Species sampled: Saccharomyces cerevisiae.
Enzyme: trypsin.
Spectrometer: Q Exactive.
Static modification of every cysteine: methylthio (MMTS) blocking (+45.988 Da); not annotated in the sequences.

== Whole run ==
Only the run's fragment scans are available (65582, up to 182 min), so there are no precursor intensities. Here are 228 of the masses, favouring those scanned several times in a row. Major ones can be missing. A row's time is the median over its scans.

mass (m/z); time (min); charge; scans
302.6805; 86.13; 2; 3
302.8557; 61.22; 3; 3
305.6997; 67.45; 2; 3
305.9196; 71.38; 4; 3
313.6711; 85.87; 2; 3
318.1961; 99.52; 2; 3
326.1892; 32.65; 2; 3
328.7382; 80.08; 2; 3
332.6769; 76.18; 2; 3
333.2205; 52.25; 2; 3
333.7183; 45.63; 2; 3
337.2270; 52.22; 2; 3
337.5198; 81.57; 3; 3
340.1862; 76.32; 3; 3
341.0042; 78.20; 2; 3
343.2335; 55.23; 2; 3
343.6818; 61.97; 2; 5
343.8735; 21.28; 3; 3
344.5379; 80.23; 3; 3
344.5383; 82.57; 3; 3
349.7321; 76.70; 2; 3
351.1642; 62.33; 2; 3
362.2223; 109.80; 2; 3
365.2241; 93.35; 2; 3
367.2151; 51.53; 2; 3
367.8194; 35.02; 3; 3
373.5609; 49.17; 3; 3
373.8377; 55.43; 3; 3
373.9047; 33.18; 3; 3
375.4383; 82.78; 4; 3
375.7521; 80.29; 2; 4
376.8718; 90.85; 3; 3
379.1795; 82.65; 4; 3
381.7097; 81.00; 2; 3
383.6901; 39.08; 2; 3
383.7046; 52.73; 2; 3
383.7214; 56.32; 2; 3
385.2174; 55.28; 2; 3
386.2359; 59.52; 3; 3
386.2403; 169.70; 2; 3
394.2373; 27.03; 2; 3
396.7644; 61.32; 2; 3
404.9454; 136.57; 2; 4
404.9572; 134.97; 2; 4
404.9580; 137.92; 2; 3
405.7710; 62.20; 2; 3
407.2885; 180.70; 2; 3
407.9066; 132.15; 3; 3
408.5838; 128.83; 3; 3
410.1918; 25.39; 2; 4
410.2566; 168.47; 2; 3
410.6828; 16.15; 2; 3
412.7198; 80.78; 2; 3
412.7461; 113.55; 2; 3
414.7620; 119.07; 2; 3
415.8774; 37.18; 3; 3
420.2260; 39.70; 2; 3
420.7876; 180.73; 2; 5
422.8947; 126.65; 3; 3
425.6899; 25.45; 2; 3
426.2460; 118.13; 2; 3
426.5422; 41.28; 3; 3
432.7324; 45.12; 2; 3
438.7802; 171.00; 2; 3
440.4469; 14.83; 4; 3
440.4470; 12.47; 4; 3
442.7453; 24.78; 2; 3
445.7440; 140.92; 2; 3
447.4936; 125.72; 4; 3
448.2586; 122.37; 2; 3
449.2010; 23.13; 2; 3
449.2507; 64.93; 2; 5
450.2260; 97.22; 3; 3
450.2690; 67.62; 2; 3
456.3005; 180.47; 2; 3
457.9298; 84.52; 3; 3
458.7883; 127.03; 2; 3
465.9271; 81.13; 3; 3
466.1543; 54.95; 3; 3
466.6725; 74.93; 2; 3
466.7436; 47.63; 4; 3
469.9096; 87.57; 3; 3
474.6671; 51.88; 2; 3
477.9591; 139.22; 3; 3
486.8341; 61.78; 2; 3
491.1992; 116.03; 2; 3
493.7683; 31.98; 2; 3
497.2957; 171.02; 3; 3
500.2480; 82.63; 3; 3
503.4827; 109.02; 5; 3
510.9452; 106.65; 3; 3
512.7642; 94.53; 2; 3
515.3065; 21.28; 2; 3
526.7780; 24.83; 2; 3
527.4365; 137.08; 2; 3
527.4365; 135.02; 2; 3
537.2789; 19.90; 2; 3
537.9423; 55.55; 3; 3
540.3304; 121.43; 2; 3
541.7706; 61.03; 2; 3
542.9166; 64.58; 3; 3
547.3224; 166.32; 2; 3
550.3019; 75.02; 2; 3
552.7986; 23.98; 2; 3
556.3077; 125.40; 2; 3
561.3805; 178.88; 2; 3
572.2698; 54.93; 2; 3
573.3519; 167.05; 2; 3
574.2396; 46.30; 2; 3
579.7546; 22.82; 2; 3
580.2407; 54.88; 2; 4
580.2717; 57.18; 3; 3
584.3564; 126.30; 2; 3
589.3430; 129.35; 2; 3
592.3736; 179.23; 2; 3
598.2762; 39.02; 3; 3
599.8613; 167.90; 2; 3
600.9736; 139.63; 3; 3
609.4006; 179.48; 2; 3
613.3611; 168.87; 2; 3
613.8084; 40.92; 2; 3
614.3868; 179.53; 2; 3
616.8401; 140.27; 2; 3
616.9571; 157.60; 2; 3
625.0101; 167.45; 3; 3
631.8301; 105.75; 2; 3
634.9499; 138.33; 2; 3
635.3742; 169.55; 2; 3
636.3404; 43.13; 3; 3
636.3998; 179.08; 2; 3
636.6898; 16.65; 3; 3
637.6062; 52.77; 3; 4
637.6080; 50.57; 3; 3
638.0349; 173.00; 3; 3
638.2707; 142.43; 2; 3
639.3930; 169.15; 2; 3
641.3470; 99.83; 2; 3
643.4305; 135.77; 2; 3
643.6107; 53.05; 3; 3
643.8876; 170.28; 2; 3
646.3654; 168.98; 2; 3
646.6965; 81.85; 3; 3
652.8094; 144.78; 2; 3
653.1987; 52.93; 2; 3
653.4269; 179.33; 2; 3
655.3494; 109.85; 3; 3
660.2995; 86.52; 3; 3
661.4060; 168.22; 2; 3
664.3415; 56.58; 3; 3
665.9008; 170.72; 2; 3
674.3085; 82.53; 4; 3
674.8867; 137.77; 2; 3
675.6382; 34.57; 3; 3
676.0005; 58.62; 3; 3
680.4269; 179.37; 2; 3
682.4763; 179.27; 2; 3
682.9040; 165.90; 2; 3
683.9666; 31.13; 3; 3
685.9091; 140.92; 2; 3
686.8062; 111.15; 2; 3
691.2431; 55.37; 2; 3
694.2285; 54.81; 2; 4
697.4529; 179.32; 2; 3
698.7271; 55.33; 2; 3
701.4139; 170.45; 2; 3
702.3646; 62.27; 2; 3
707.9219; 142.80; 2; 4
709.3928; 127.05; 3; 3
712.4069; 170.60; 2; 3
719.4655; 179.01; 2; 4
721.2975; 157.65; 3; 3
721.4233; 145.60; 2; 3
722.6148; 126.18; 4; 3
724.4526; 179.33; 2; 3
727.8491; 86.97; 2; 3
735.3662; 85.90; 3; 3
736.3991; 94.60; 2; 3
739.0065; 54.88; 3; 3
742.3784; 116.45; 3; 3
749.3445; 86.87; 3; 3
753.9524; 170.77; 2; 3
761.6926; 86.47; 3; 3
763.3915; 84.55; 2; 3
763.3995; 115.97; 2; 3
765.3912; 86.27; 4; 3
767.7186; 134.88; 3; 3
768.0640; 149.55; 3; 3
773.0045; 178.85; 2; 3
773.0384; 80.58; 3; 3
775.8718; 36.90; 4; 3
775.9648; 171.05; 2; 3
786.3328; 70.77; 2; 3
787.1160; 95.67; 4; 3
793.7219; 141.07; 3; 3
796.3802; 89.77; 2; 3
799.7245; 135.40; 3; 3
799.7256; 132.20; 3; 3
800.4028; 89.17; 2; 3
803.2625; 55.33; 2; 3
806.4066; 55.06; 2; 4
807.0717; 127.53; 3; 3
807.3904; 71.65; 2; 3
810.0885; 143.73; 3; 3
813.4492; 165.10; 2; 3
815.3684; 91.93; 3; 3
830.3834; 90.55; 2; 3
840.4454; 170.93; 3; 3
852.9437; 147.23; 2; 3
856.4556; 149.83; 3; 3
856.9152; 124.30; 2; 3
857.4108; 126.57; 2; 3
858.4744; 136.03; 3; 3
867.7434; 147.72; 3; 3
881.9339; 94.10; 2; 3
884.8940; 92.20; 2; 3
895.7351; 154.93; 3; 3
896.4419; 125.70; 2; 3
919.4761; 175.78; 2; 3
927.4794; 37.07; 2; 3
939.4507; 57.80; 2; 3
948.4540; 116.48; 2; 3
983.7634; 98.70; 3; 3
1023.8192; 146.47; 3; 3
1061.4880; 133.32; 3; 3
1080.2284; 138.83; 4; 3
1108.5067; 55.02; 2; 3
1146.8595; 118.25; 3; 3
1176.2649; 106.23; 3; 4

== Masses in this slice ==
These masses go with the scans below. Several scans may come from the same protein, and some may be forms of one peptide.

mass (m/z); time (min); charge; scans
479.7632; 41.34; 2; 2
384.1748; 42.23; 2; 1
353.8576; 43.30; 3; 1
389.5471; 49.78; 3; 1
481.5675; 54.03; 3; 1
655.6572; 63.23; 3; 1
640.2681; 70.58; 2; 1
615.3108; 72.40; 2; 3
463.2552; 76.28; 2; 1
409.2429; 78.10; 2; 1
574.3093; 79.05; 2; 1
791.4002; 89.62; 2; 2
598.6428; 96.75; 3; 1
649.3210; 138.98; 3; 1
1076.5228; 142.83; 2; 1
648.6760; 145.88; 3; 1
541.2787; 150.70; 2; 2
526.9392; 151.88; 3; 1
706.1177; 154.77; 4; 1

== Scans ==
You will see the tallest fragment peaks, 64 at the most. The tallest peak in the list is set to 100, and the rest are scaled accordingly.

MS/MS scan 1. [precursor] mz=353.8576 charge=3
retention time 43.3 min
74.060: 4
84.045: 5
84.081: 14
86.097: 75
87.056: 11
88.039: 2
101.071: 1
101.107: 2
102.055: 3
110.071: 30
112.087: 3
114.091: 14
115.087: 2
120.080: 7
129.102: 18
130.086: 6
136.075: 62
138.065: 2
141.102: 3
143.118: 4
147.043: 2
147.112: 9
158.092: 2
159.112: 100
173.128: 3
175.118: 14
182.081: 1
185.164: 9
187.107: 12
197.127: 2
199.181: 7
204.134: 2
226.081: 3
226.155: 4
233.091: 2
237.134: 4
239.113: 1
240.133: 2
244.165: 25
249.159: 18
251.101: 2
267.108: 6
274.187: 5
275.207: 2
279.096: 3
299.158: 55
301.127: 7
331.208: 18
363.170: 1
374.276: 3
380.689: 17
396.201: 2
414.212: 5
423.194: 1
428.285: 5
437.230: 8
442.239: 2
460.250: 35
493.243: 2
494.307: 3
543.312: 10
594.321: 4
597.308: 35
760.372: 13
Candidate peptides:
1. SVLYHEGVR (prob. 0.99)
Protein: Phosphoribosylformylglycinamidine synthase (ADE6, P38972)
Annotation:
175.118,y1
274.187,y2
331.208,y3
460.250,y4
597.308,y5
299.158,y5²⁺
760.372,y6
380.689,y6²⁺
437.230,y7²⁺
187.107,b2
158.092,y1-NH3
442.239,y4-H2O
159.112,a2
239.113,internal HE-CO
267.108,internal HE
301.127,internal YH
414.212,internal LYH
423.194,internal HEGV
84.045,imm(E-H2O)
86.097,imm(L/I)
102.055,imm(E)
110.071,imm(H)
112.087,imm(R-NH3)
136.075,imm(Y)

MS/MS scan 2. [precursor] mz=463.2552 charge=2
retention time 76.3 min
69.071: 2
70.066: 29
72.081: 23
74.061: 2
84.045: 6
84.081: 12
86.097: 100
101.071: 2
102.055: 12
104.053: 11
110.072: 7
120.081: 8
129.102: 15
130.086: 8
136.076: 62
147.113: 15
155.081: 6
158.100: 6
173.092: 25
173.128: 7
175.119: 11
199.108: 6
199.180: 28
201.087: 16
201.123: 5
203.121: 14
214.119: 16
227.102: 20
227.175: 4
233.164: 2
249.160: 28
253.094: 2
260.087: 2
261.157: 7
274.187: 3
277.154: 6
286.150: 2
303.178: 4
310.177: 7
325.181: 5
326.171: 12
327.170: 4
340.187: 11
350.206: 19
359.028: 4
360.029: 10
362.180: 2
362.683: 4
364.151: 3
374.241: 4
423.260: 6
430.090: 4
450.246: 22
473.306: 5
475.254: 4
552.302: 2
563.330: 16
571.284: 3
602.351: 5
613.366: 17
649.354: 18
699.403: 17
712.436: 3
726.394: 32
Candidate peptides:
1. IYPELYK (prob. 0.99)
Protein: Phospholipid-transporting ATPase NEO1 (NEO1, P40527)
Annotation:
147.113,y1
310.177,y2
423.260,y3
552.302,y4
649.354,y5
325.181,y5²⁺
277.154,b2
129.102,y1-H2O
130.086,y1-NH3
249.160,a2
340.187,internal PEL
70.066,imm(P)
84.045,imm(E-H2O)
84.081,imm(K-NH3)
86.097,imm(L/I)
102.055,imm(E)
136.076,imm(Y)

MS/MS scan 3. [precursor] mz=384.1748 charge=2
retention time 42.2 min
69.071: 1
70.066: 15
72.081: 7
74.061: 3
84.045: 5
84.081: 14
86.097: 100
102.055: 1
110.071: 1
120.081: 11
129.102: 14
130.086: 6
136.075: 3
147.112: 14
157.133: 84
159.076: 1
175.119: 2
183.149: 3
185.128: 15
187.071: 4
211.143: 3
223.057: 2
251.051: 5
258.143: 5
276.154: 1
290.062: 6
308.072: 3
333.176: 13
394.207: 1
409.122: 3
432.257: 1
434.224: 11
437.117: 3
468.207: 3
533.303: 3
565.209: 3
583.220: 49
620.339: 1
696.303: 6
Candidate peptides:
1. ALCTGEK (prob. 0.99)
Protein: Peptidyl-prolyl cis-trans isomerase (CPR1, P14832) (or a close relative)
Annotation:
147.112,y1
276.154,y2
333.176,y3
434.224,y4
583.220,y5
696.303,y6
185.128,b2
129.102,y1-H2O
130.086,y1-NH3
258.143,y2-H2O
565.209,y5-H2O
157.133,a2
159.076,internal TG
187.071,internal GE
223.057,internal CT-CO
251.051,internal CT
290.062,internal CTG-H2O
308.072,internal CTG
437.117,internal CTGE
74.061,imm(T)
84.045,imm(E-H2O)
84.081,imm(K-NH3)
86.097,imm(L/I)
102.055,imm(E)

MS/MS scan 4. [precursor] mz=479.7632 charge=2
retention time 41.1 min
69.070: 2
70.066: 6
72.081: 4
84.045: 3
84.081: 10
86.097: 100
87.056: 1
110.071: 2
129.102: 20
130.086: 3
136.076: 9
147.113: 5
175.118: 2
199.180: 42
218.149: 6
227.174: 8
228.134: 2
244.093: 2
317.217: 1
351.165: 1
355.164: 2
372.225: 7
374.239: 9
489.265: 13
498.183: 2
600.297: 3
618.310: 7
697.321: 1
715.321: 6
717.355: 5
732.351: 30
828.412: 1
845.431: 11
Candidate peptides:
1. ILNEN(deam)GVAK (prob. 0.99)
Protein: Phosphoribosylformylglycinamidine synthase (ADE6, P38972)
Annotation:
147.113,y1
218.149,y2
317.217,y3
374.239,y4
489.265,y5
618.310,y6
732.351,y7
845.431,y8
227.174,b2
129.102,y1-H2O
130.086,y1-NH3
600.297,y6-H2O
715.321,y7-NH3
828.412,y8-NH3
199.180,a2
228.134,internal LN
244.093,internal NE
72.081,imm(V)
84.045,imm(E-H2O)
84.081,imm(K-NH3)
86.097,imm(L/I)
87.056,imm(N)

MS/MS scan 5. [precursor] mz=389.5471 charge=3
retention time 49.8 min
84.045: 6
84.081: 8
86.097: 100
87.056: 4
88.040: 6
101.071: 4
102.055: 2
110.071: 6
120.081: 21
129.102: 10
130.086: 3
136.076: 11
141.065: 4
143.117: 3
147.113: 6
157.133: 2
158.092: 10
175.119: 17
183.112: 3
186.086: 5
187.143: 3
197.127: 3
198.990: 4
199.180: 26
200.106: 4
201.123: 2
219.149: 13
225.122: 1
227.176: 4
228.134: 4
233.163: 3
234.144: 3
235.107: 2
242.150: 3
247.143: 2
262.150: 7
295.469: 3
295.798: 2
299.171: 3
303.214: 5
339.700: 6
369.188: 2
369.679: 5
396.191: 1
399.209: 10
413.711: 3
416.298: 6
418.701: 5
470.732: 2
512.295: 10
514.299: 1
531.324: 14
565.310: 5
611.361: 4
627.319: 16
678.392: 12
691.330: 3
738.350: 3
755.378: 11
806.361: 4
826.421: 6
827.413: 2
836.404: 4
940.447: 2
Candidate peptides:
1. LLNAQDIHSR (prob. 0.99)
Protein: Phosphate system positive regulatory protein PHO81 (PHO81, P17442)
Annotation:
175.119,y1
262.150,y2
399.209,y3
200.106,y3²⁺
512.295,y4
627.319,y5
755.378,y6
826.421,y7
413.711,y7²⁺
470.732,y8²⁺
227.176,b2
158.092,y1-NH3
738.350,y6-NH3
369.188,y6-H2O²⁺
369.679,y6-NH3²⁺
199.180,a2
186.086,internal NA
228.134,internal LN
299.171,internal LNA
84.045,imm(Q-NH3)
86.097,imm(L/I)
87.056,imm(N)
88.040,imm(D)
101.071,imm(Q)
110.071,imm(H)

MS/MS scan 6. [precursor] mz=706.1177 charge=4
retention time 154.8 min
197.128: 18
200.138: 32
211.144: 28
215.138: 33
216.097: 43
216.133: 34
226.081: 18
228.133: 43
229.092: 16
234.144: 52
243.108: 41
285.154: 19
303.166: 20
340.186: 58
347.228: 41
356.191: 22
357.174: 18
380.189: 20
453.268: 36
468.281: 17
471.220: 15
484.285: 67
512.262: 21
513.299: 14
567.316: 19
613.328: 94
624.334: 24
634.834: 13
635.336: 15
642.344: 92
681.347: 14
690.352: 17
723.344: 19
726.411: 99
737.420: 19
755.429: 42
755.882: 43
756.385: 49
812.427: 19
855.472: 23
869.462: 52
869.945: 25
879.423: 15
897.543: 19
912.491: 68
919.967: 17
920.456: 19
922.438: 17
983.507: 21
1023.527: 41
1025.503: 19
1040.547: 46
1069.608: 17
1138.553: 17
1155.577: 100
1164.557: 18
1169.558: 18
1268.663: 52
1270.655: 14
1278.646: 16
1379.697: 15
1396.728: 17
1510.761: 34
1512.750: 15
Candidate peptides:
1. SSKPLELNNTNINQLDQWIEHLSK (prob. 0.99)
Protein: Serine/threonine-protein phosphatase PP2A-1 catalytic subunit (PPH21, P23594)
Annotation:
234.144,y2
347.228,y3
484.285,y4
613.328,y5
726.411,y6
912.491,y7
1040.547,y8
1155.577,y9
1268.663,y10
634.834,y10²⁺
1396.728,y11
1510.761,y12
755.882,y12²⁺
812.427,y13²⁺
919.967,y15²⁺
303.166,b3
513.299,b5
642.344,b6
755.429,b7
869.462,b8
983.507,b9
216.133,y2-H2O
1023.527,y8-NH3
512.262,y8-NH3²⁺
1138.553,y9-NH3
1379.697,y11-NH3
690.352,y11-NH3²⁺
1025.503,y17-NH3²⁺
285.154,b3-H2O
624.334,b6-H2O
737.420,b7-H2O
200.138,internal LN-CO
211.144,internal PL
216.097,internal NT
228.133,internal LN
229.092,internal NN
243.108,internal NQ
340.186,internal PLE
356.191,internal INQ
357.174,internal ELN
380.189,internal IEH
453.268,internal PLEL
468.281,internal KPLE
471.220,internal ELNN
635.336,y10²⁺ 13C
756.385,y12²⁺ 13C

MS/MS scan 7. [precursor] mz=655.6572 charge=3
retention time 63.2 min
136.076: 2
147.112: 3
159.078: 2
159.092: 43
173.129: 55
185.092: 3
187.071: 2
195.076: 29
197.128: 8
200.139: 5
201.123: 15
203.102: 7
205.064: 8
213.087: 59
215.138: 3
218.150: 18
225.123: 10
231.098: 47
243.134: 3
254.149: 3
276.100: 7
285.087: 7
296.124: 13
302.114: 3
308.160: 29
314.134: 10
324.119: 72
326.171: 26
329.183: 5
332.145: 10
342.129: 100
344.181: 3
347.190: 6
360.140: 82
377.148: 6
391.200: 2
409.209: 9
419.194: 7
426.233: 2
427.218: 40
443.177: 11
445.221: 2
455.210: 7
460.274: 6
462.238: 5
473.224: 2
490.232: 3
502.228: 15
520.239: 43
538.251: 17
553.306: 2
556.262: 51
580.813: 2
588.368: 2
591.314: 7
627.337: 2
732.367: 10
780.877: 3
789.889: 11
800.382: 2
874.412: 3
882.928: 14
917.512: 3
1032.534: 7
Candidate peptides:
1. SLWDSSEKDNSQKIEAK (prob. 0.99)
Protein: Succinate dehydrogenase [ubiquinone] cytochrome b small subunit, mitochondrial (SDH4, P37298)
Annotation:
147.112,y1
218.150,y2
347.190,y3
460.274,y4
588.368,y5
917.512,y8
1032.534,y9
580.813,y10²⁺
732.367,y13²⁺
789.889,y14²⁺
882.928,y15²⁺
201.123,b2
502.228,b4
874.412,b15²⁺
200.139,y2-H2O
329.183,y3-H2O
780.877,y14-H2O²⁺
173.129,a2
159.092,imm(W)

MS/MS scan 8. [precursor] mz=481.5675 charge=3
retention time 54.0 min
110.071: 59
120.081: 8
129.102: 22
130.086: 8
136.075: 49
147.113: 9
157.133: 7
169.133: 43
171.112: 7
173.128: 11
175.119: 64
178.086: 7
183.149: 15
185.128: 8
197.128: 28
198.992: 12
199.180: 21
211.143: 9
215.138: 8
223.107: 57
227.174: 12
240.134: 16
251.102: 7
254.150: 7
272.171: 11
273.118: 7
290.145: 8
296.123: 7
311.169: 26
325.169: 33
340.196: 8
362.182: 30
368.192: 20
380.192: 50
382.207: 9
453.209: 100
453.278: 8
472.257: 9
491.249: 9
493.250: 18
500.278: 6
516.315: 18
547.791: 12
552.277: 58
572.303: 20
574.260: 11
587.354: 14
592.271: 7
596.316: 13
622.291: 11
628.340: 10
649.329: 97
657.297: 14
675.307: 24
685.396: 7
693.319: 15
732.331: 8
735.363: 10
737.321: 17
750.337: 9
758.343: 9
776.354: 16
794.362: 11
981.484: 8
Candidate peptides:
1. EIHPDTTPVYDR (prob. 0.99)
Protein: Phospholipid-transporting ATPase NEO1 (NEO1, P40527)
Annotation:
175.119,y1
290.145,y2
453.209,y3
552.277,y4
649.329,y5
325.169,y5²⁺
380.192,b3
592.271,b5
693.319,b6
794.362,b7
273.118,y2-NH3
362.182,b3-H2O
574.260,b5-H2O
675.307,b6-H2O
776.354,b7-H2O
215.138,a2
169.133,internal PV-CO
197.128,internal PV
110.071,imm(H)
136.075,imm(Y)

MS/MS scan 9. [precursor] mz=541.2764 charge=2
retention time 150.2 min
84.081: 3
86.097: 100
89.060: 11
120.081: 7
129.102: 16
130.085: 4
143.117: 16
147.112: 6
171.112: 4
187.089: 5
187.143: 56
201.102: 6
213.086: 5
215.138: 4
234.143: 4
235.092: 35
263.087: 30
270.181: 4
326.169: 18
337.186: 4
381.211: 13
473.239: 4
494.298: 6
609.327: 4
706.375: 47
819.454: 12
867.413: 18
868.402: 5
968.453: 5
Candidate peptides:
1. ICLPDLFSK (prob. 0.99)
Protein: GTPase-activating protein GYP6 (GYP6, P32806)
Annotation:
147.112,y1
234.143,y2
381.211,y3
494.298,y4
609.327,y5
706.375,y6
819.454,y7
968.453,y8
263.087,b2
129.102,y1-H2O
130.085,y1-NH3
235.092,a2
213.086,internal PD
326.169,internal LPD
473.239,internal PDLF
84.081,imm(K-NH3)
86.097,imm(L/I)
120.081,imm(F)

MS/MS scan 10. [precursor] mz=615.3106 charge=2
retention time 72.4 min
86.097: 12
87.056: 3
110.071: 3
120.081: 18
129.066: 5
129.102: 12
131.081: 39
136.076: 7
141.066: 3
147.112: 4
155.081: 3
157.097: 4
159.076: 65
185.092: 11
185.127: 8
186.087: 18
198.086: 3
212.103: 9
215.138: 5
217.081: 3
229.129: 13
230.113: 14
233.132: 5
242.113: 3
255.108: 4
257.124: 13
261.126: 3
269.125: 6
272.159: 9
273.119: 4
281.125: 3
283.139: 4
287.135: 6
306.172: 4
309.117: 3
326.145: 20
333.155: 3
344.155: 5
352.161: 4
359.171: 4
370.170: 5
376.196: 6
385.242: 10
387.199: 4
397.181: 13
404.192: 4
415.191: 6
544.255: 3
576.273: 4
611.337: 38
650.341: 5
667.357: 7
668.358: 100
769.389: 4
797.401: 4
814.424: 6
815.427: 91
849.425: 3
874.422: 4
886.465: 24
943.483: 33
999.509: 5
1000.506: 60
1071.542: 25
Candidate peptides: no peptide assigned

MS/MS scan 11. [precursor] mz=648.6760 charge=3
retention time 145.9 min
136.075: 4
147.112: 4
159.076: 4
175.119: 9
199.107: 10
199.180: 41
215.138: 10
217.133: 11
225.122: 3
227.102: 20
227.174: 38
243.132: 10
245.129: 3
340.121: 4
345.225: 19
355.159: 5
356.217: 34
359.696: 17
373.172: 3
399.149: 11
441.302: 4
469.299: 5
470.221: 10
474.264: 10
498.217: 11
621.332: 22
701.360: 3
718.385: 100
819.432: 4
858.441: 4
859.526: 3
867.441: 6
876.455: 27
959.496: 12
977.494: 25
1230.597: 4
Candidate peptides: unknown

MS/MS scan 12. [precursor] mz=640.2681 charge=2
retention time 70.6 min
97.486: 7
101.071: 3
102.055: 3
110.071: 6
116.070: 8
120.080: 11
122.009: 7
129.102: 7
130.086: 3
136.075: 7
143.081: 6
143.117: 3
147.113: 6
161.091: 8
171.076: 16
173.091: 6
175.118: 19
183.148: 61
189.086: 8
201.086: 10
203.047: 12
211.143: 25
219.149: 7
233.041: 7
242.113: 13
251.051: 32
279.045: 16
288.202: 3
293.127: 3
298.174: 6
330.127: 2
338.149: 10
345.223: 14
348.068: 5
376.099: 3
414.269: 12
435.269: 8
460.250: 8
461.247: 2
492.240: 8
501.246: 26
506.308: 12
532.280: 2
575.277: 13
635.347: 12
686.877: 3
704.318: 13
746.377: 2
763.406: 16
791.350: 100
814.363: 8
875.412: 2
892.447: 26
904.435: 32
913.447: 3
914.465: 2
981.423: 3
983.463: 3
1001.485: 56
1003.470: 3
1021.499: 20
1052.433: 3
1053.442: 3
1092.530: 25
Candidate peptides:
1. CEPLSEDDVAR (prob. 0.99)
Protein: Serine/threonine-protein phosphatase PP2A-1 catalytic subunit (PPH21, P23594) (or a close relative)
Annotation:
175.118,y1
345.223,y3
460.250,y4
575.277,y5
704.318,y6
791.350,y7
904.435,y8
1001.485,y9
501.246,y9²⁺
279.045,b2
376.099,b3
492.240,y9-H2O²⁺
122.009,a1
251.051,a2
183.148,internal PL-CO
211.143,internal PL
298.174,internal PLS
330.127,internal DDV
102.055,imm(E)

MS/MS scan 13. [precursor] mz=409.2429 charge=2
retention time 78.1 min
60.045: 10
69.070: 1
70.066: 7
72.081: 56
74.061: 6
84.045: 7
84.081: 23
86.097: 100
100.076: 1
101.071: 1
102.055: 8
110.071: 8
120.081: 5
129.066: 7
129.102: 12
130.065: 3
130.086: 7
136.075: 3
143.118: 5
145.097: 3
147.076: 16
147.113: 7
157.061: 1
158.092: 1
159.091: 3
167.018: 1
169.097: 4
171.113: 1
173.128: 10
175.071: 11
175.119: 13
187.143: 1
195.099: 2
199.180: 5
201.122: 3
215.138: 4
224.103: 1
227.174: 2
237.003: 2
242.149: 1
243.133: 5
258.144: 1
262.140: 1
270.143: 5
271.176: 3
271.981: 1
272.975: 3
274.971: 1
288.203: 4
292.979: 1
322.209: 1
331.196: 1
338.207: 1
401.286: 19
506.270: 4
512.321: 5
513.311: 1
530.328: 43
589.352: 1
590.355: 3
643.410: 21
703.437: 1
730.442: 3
Candidate peptides:
1. SSIELLR (prob. 0.99)
Protein: Phospholipid-transporting ATPase NEO1 (NEO1, P40527)
Annotation:
175.119,y1
288.203,y2
401.286,y3
530.328,y4
643.410,y5
322.209,y5²⁺
730.442,y6
175.071,b2
158.092,y1-NH3
271.176,y2-NH3
512.321,y4-H2O
157.061,b2-H2O
270.143,b3-H2O
60.045,a1
147.076,a2
173.128,internal SI-CO
199.180,internal LL-CO
201.122,internal SI
215.138,internal IE-CO
227.174,internal LL
243.133,internal IE
84.045,imm(E-H2O)
86.097,imm(L/I)
102.055,imm(E)

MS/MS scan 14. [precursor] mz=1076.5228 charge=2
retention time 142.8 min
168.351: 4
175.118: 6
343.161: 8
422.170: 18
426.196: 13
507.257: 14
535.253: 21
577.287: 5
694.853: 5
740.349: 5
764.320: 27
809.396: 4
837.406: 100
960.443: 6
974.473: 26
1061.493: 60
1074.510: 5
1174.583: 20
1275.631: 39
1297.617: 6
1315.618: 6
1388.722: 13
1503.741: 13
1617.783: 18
Candidate peptides:
1. (pyro)-QFYINDLTISHPYATTER (prob. 0.99)
Protein: Diacylglycerol pyrophosphate phosphatase 1 (DPP1, Q05521)
Annotation:
175.118,y1
577.287,y5
740.349,y6
837.406,y7
974.473,y8
1061.493,y9
1174.583,y10
1275.631,y11
1388.722,y12
694.853,y12²⁺
1503.741,y13
1617.783,y14
809.396,y14²⁺
422.170,b3
535.253,b4
764.320,b6
1315.618,b11
960.443,b8-H2O
1074.510,b9-NH3
1297.617,b11-H2O
507.257,a4
343.161,internal IND

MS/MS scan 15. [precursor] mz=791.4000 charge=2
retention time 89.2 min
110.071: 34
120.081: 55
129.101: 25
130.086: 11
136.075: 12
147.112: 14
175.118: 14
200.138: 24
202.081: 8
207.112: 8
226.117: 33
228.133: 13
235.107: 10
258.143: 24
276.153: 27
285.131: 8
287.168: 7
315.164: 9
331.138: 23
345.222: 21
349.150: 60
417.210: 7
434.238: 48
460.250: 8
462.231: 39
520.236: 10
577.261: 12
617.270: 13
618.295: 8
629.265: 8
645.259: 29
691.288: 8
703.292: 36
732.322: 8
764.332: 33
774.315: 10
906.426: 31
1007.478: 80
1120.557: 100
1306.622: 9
Candidate peptides:
1. FSNIITSNKWDEK (prob. 0.99)
Protein: Lysine-specific permease (LYP1, P32487)
Annotation:
147.112,y1
276.153,y2
577.261,y4
906.426,y7
1007.478,y8
1120.557,y9
235.107,b2
349.150,b3
462.231,b4
1306.622,b11
129.101,y1-H2O
130.086,y1-NH3
258.143,y2-H2O
331.138,b3-H2O
207.112,a2
434.238,a4
200.138,internal NI-CO
202.081,internal SN
228.133,internal NI
315.164,internal SNI
120.081,imm(F)

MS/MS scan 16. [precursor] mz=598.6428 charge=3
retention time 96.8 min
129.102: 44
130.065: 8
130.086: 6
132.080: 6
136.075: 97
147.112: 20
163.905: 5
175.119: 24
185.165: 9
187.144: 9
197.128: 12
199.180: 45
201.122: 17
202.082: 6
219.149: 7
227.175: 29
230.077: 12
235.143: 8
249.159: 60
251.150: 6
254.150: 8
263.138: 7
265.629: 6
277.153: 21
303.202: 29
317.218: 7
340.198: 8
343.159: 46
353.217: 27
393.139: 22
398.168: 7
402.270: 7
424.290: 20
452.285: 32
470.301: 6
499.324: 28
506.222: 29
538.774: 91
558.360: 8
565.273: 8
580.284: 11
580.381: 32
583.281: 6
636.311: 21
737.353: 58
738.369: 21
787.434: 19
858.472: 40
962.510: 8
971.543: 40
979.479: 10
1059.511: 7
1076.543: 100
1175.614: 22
Candidate peptides:
1. LYNDIVPK(gg)TAENFR (prob. 0.90)
Protein: Peptidyl-prolyl cis-trans isomerase (CPR1, P14832)
Annotation:
175.119,y1
565.273,y4
636.311,y5
737.353,y6
979.479,y7
1076.543,y8
538.774,y8²⁺
1175.614,y9
277.153,b2
506.222,b4
1059.511,y8-NH3
249.159,a2
197.128,internal VP
202.082,internal ND-CO
230.077,internal ND
340.198,internal PK(gg)
343.159,internal NDI
393.139,internal YND
136.075,imm(Y)

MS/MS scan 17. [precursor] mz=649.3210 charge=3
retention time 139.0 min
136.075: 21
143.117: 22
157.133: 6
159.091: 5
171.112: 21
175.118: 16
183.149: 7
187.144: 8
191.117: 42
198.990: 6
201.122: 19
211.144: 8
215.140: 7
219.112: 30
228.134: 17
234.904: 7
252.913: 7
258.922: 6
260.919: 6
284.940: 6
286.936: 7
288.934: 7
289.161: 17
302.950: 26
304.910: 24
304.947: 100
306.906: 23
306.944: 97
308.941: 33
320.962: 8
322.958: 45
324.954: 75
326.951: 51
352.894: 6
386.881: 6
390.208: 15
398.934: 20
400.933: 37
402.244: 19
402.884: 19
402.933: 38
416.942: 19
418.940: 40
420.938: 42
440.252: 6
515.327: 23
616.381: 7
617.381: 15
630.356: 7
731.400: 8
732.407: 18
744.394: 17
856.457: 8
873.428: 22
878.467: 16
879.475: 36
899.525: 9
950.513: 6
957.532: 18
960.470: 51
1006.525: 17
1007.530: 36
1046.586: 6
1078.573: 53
Candidate peptides:
1. VACPLTQNLSENDLINR (prob. 0.99)
Protein: Phospholipid-transporting ATPase NEO1 (NEO1, P40527)
Annotation:
175.118,y1
289.161,y2
402.244,y3
515.327,y4
630.356,y5
744.394,y6
960.470,y8
171.112,b2
143.117,a2
Further peaks fit a co-eluting peptide: AFAGAFDLLTNR, charge 2, m/z 648.34; its peaks: b2 219.112, y3 390.208, y6 731.400, y7 878.467, y9 1006.525

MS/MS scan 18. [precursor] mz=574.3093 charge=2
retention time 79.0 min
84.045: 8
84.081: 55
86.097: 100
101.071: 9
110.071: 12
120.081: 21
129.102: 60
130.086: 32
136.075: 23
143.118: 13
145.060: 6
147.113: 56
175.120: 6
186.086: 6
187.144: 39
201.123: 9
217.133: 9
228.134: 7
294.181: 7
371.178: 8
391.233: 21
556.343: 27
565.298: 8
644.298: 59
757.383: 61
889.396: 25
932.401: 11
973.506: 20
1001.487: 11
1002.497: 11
Candidate peptides:
1. GISRDDLPFK (prob. 0.90)
Protein: Lysine-specific permease (LYP1, P32487)
Annotation:
147.113,y1
294.181,y2
391.233,y3
644.298,b6
757.383,b7
129.102,y1-H2O
130.086,y1-NH3
143.118,a2
565.298,p-H2O²⁺
201.123,internal IS
84.081,imm(K-NH3)
86.097,imm(L/I)
120.081,imm(F)

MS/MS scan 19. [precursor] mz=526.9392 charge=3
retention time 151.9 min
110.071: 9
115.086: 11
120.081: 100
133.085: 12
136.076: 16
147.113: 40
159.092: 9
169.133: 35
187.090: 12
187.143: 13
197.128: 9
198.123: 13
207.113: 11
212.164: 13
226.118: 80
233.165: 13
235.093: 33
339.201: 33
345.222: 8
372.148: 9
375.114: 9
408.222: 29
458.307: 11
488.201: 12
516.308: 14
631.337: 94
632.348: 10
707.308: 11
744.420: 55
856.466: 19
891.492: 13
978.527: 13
Candidate peptides:
1. LCPQISFLDQQLK (prob. 0.99)
Protein: Protein SHQ1 (SHQ1, P40486)
Annotation:
147.113,y1
516.308,y4
631.337,y5
744.420,y6
891.492,y7
978.527,y8
488.201,b4
235.093,a2
198.123,internal PQ-CO
226.118,internal PQ
339.201,internal PQI
372.148,internal DQQ
375.114,internal CPQ
120.081,imm(F)

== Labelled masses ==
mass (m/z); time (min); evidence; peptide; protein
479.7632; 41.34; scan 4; ILNEN(deam)GVAK; ADE6
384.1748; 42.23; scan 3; ALCTGEK; CPR1 (or a close relative)
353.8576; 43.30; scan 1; SVLYHEGVR; ADE6
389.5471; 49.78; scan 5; LLNAQDIHSR; PHO81
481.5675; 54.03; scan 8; EIHPDTTPVYDR; NEO1
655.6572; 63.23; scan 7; SLWDSSEKDNSQKIEAK; SDH4
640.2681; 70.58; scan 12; CEPLSEDDVAR; PPH21 (or a close relative)
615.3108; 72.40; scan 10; unassigned; -
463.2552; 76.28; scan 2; IYPELYK; NEO1
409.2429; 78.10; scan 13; SSIELLR; NEO1
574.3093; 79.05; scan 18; GISRDDLPFK; LYP1
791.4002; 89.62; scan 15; FSNIITSNKWDEK; LYP1
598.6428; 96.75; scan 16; LYNDIVPK(gg)TAENFR; CPR1
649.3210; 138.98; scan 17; VACPLTQNLSENDLINR; NEO1
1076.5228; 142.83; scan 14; (pyro)-QFYINDLTISHPYATTER; DPP1
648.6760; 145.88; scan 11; unassigned; -
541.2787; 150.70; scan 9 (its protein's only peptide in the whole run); ICLPDLFSK; GYP6 (rests on one peptide)
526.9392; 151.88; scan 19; LCPQISFLDQQLK; SHQ1
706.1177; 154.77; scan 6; SSKPLELNNTNINQLDQWIEHLSK; PPH21

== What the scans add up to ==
- Scans 1 and 4: 2 peptides of Phosphoribosylformylglycinamidine synthase (ADE6, P38972). These scans cover residues 989-997 and 1160-1168 of its 1358 residues.
- Scans 2, 8, 13 and 17: 4 peptides of Phospholipid-transporting ATPase NEO1 (NEO1, P40527). These scans cover residues 156-167, 317-333, 758-764 and 1002-1008 of its 1151 residues.
- Scans 3 and 16: 2 peptides of Peptidyl-prolyl cis-trans isomerase (CPR1, P14832). These scans cover residues 22-42 of its 162 residues. 1 of the peptides could also come from a close relative.
- Scans 6 and 12: 2 peptides of Serine/threonine-protein phosphatase PP2A-1 catalytic subunit (PPH21, P23594). These scans cover residues 56-90 of its 369 residues. 1 of the peptides could also come from a close relative.
- Scans 15 and 18: 2 peptides of Lysine-specific permease (LYP1, P32487). These scans cover residues 4-16 and 504-513 of its 611 residues.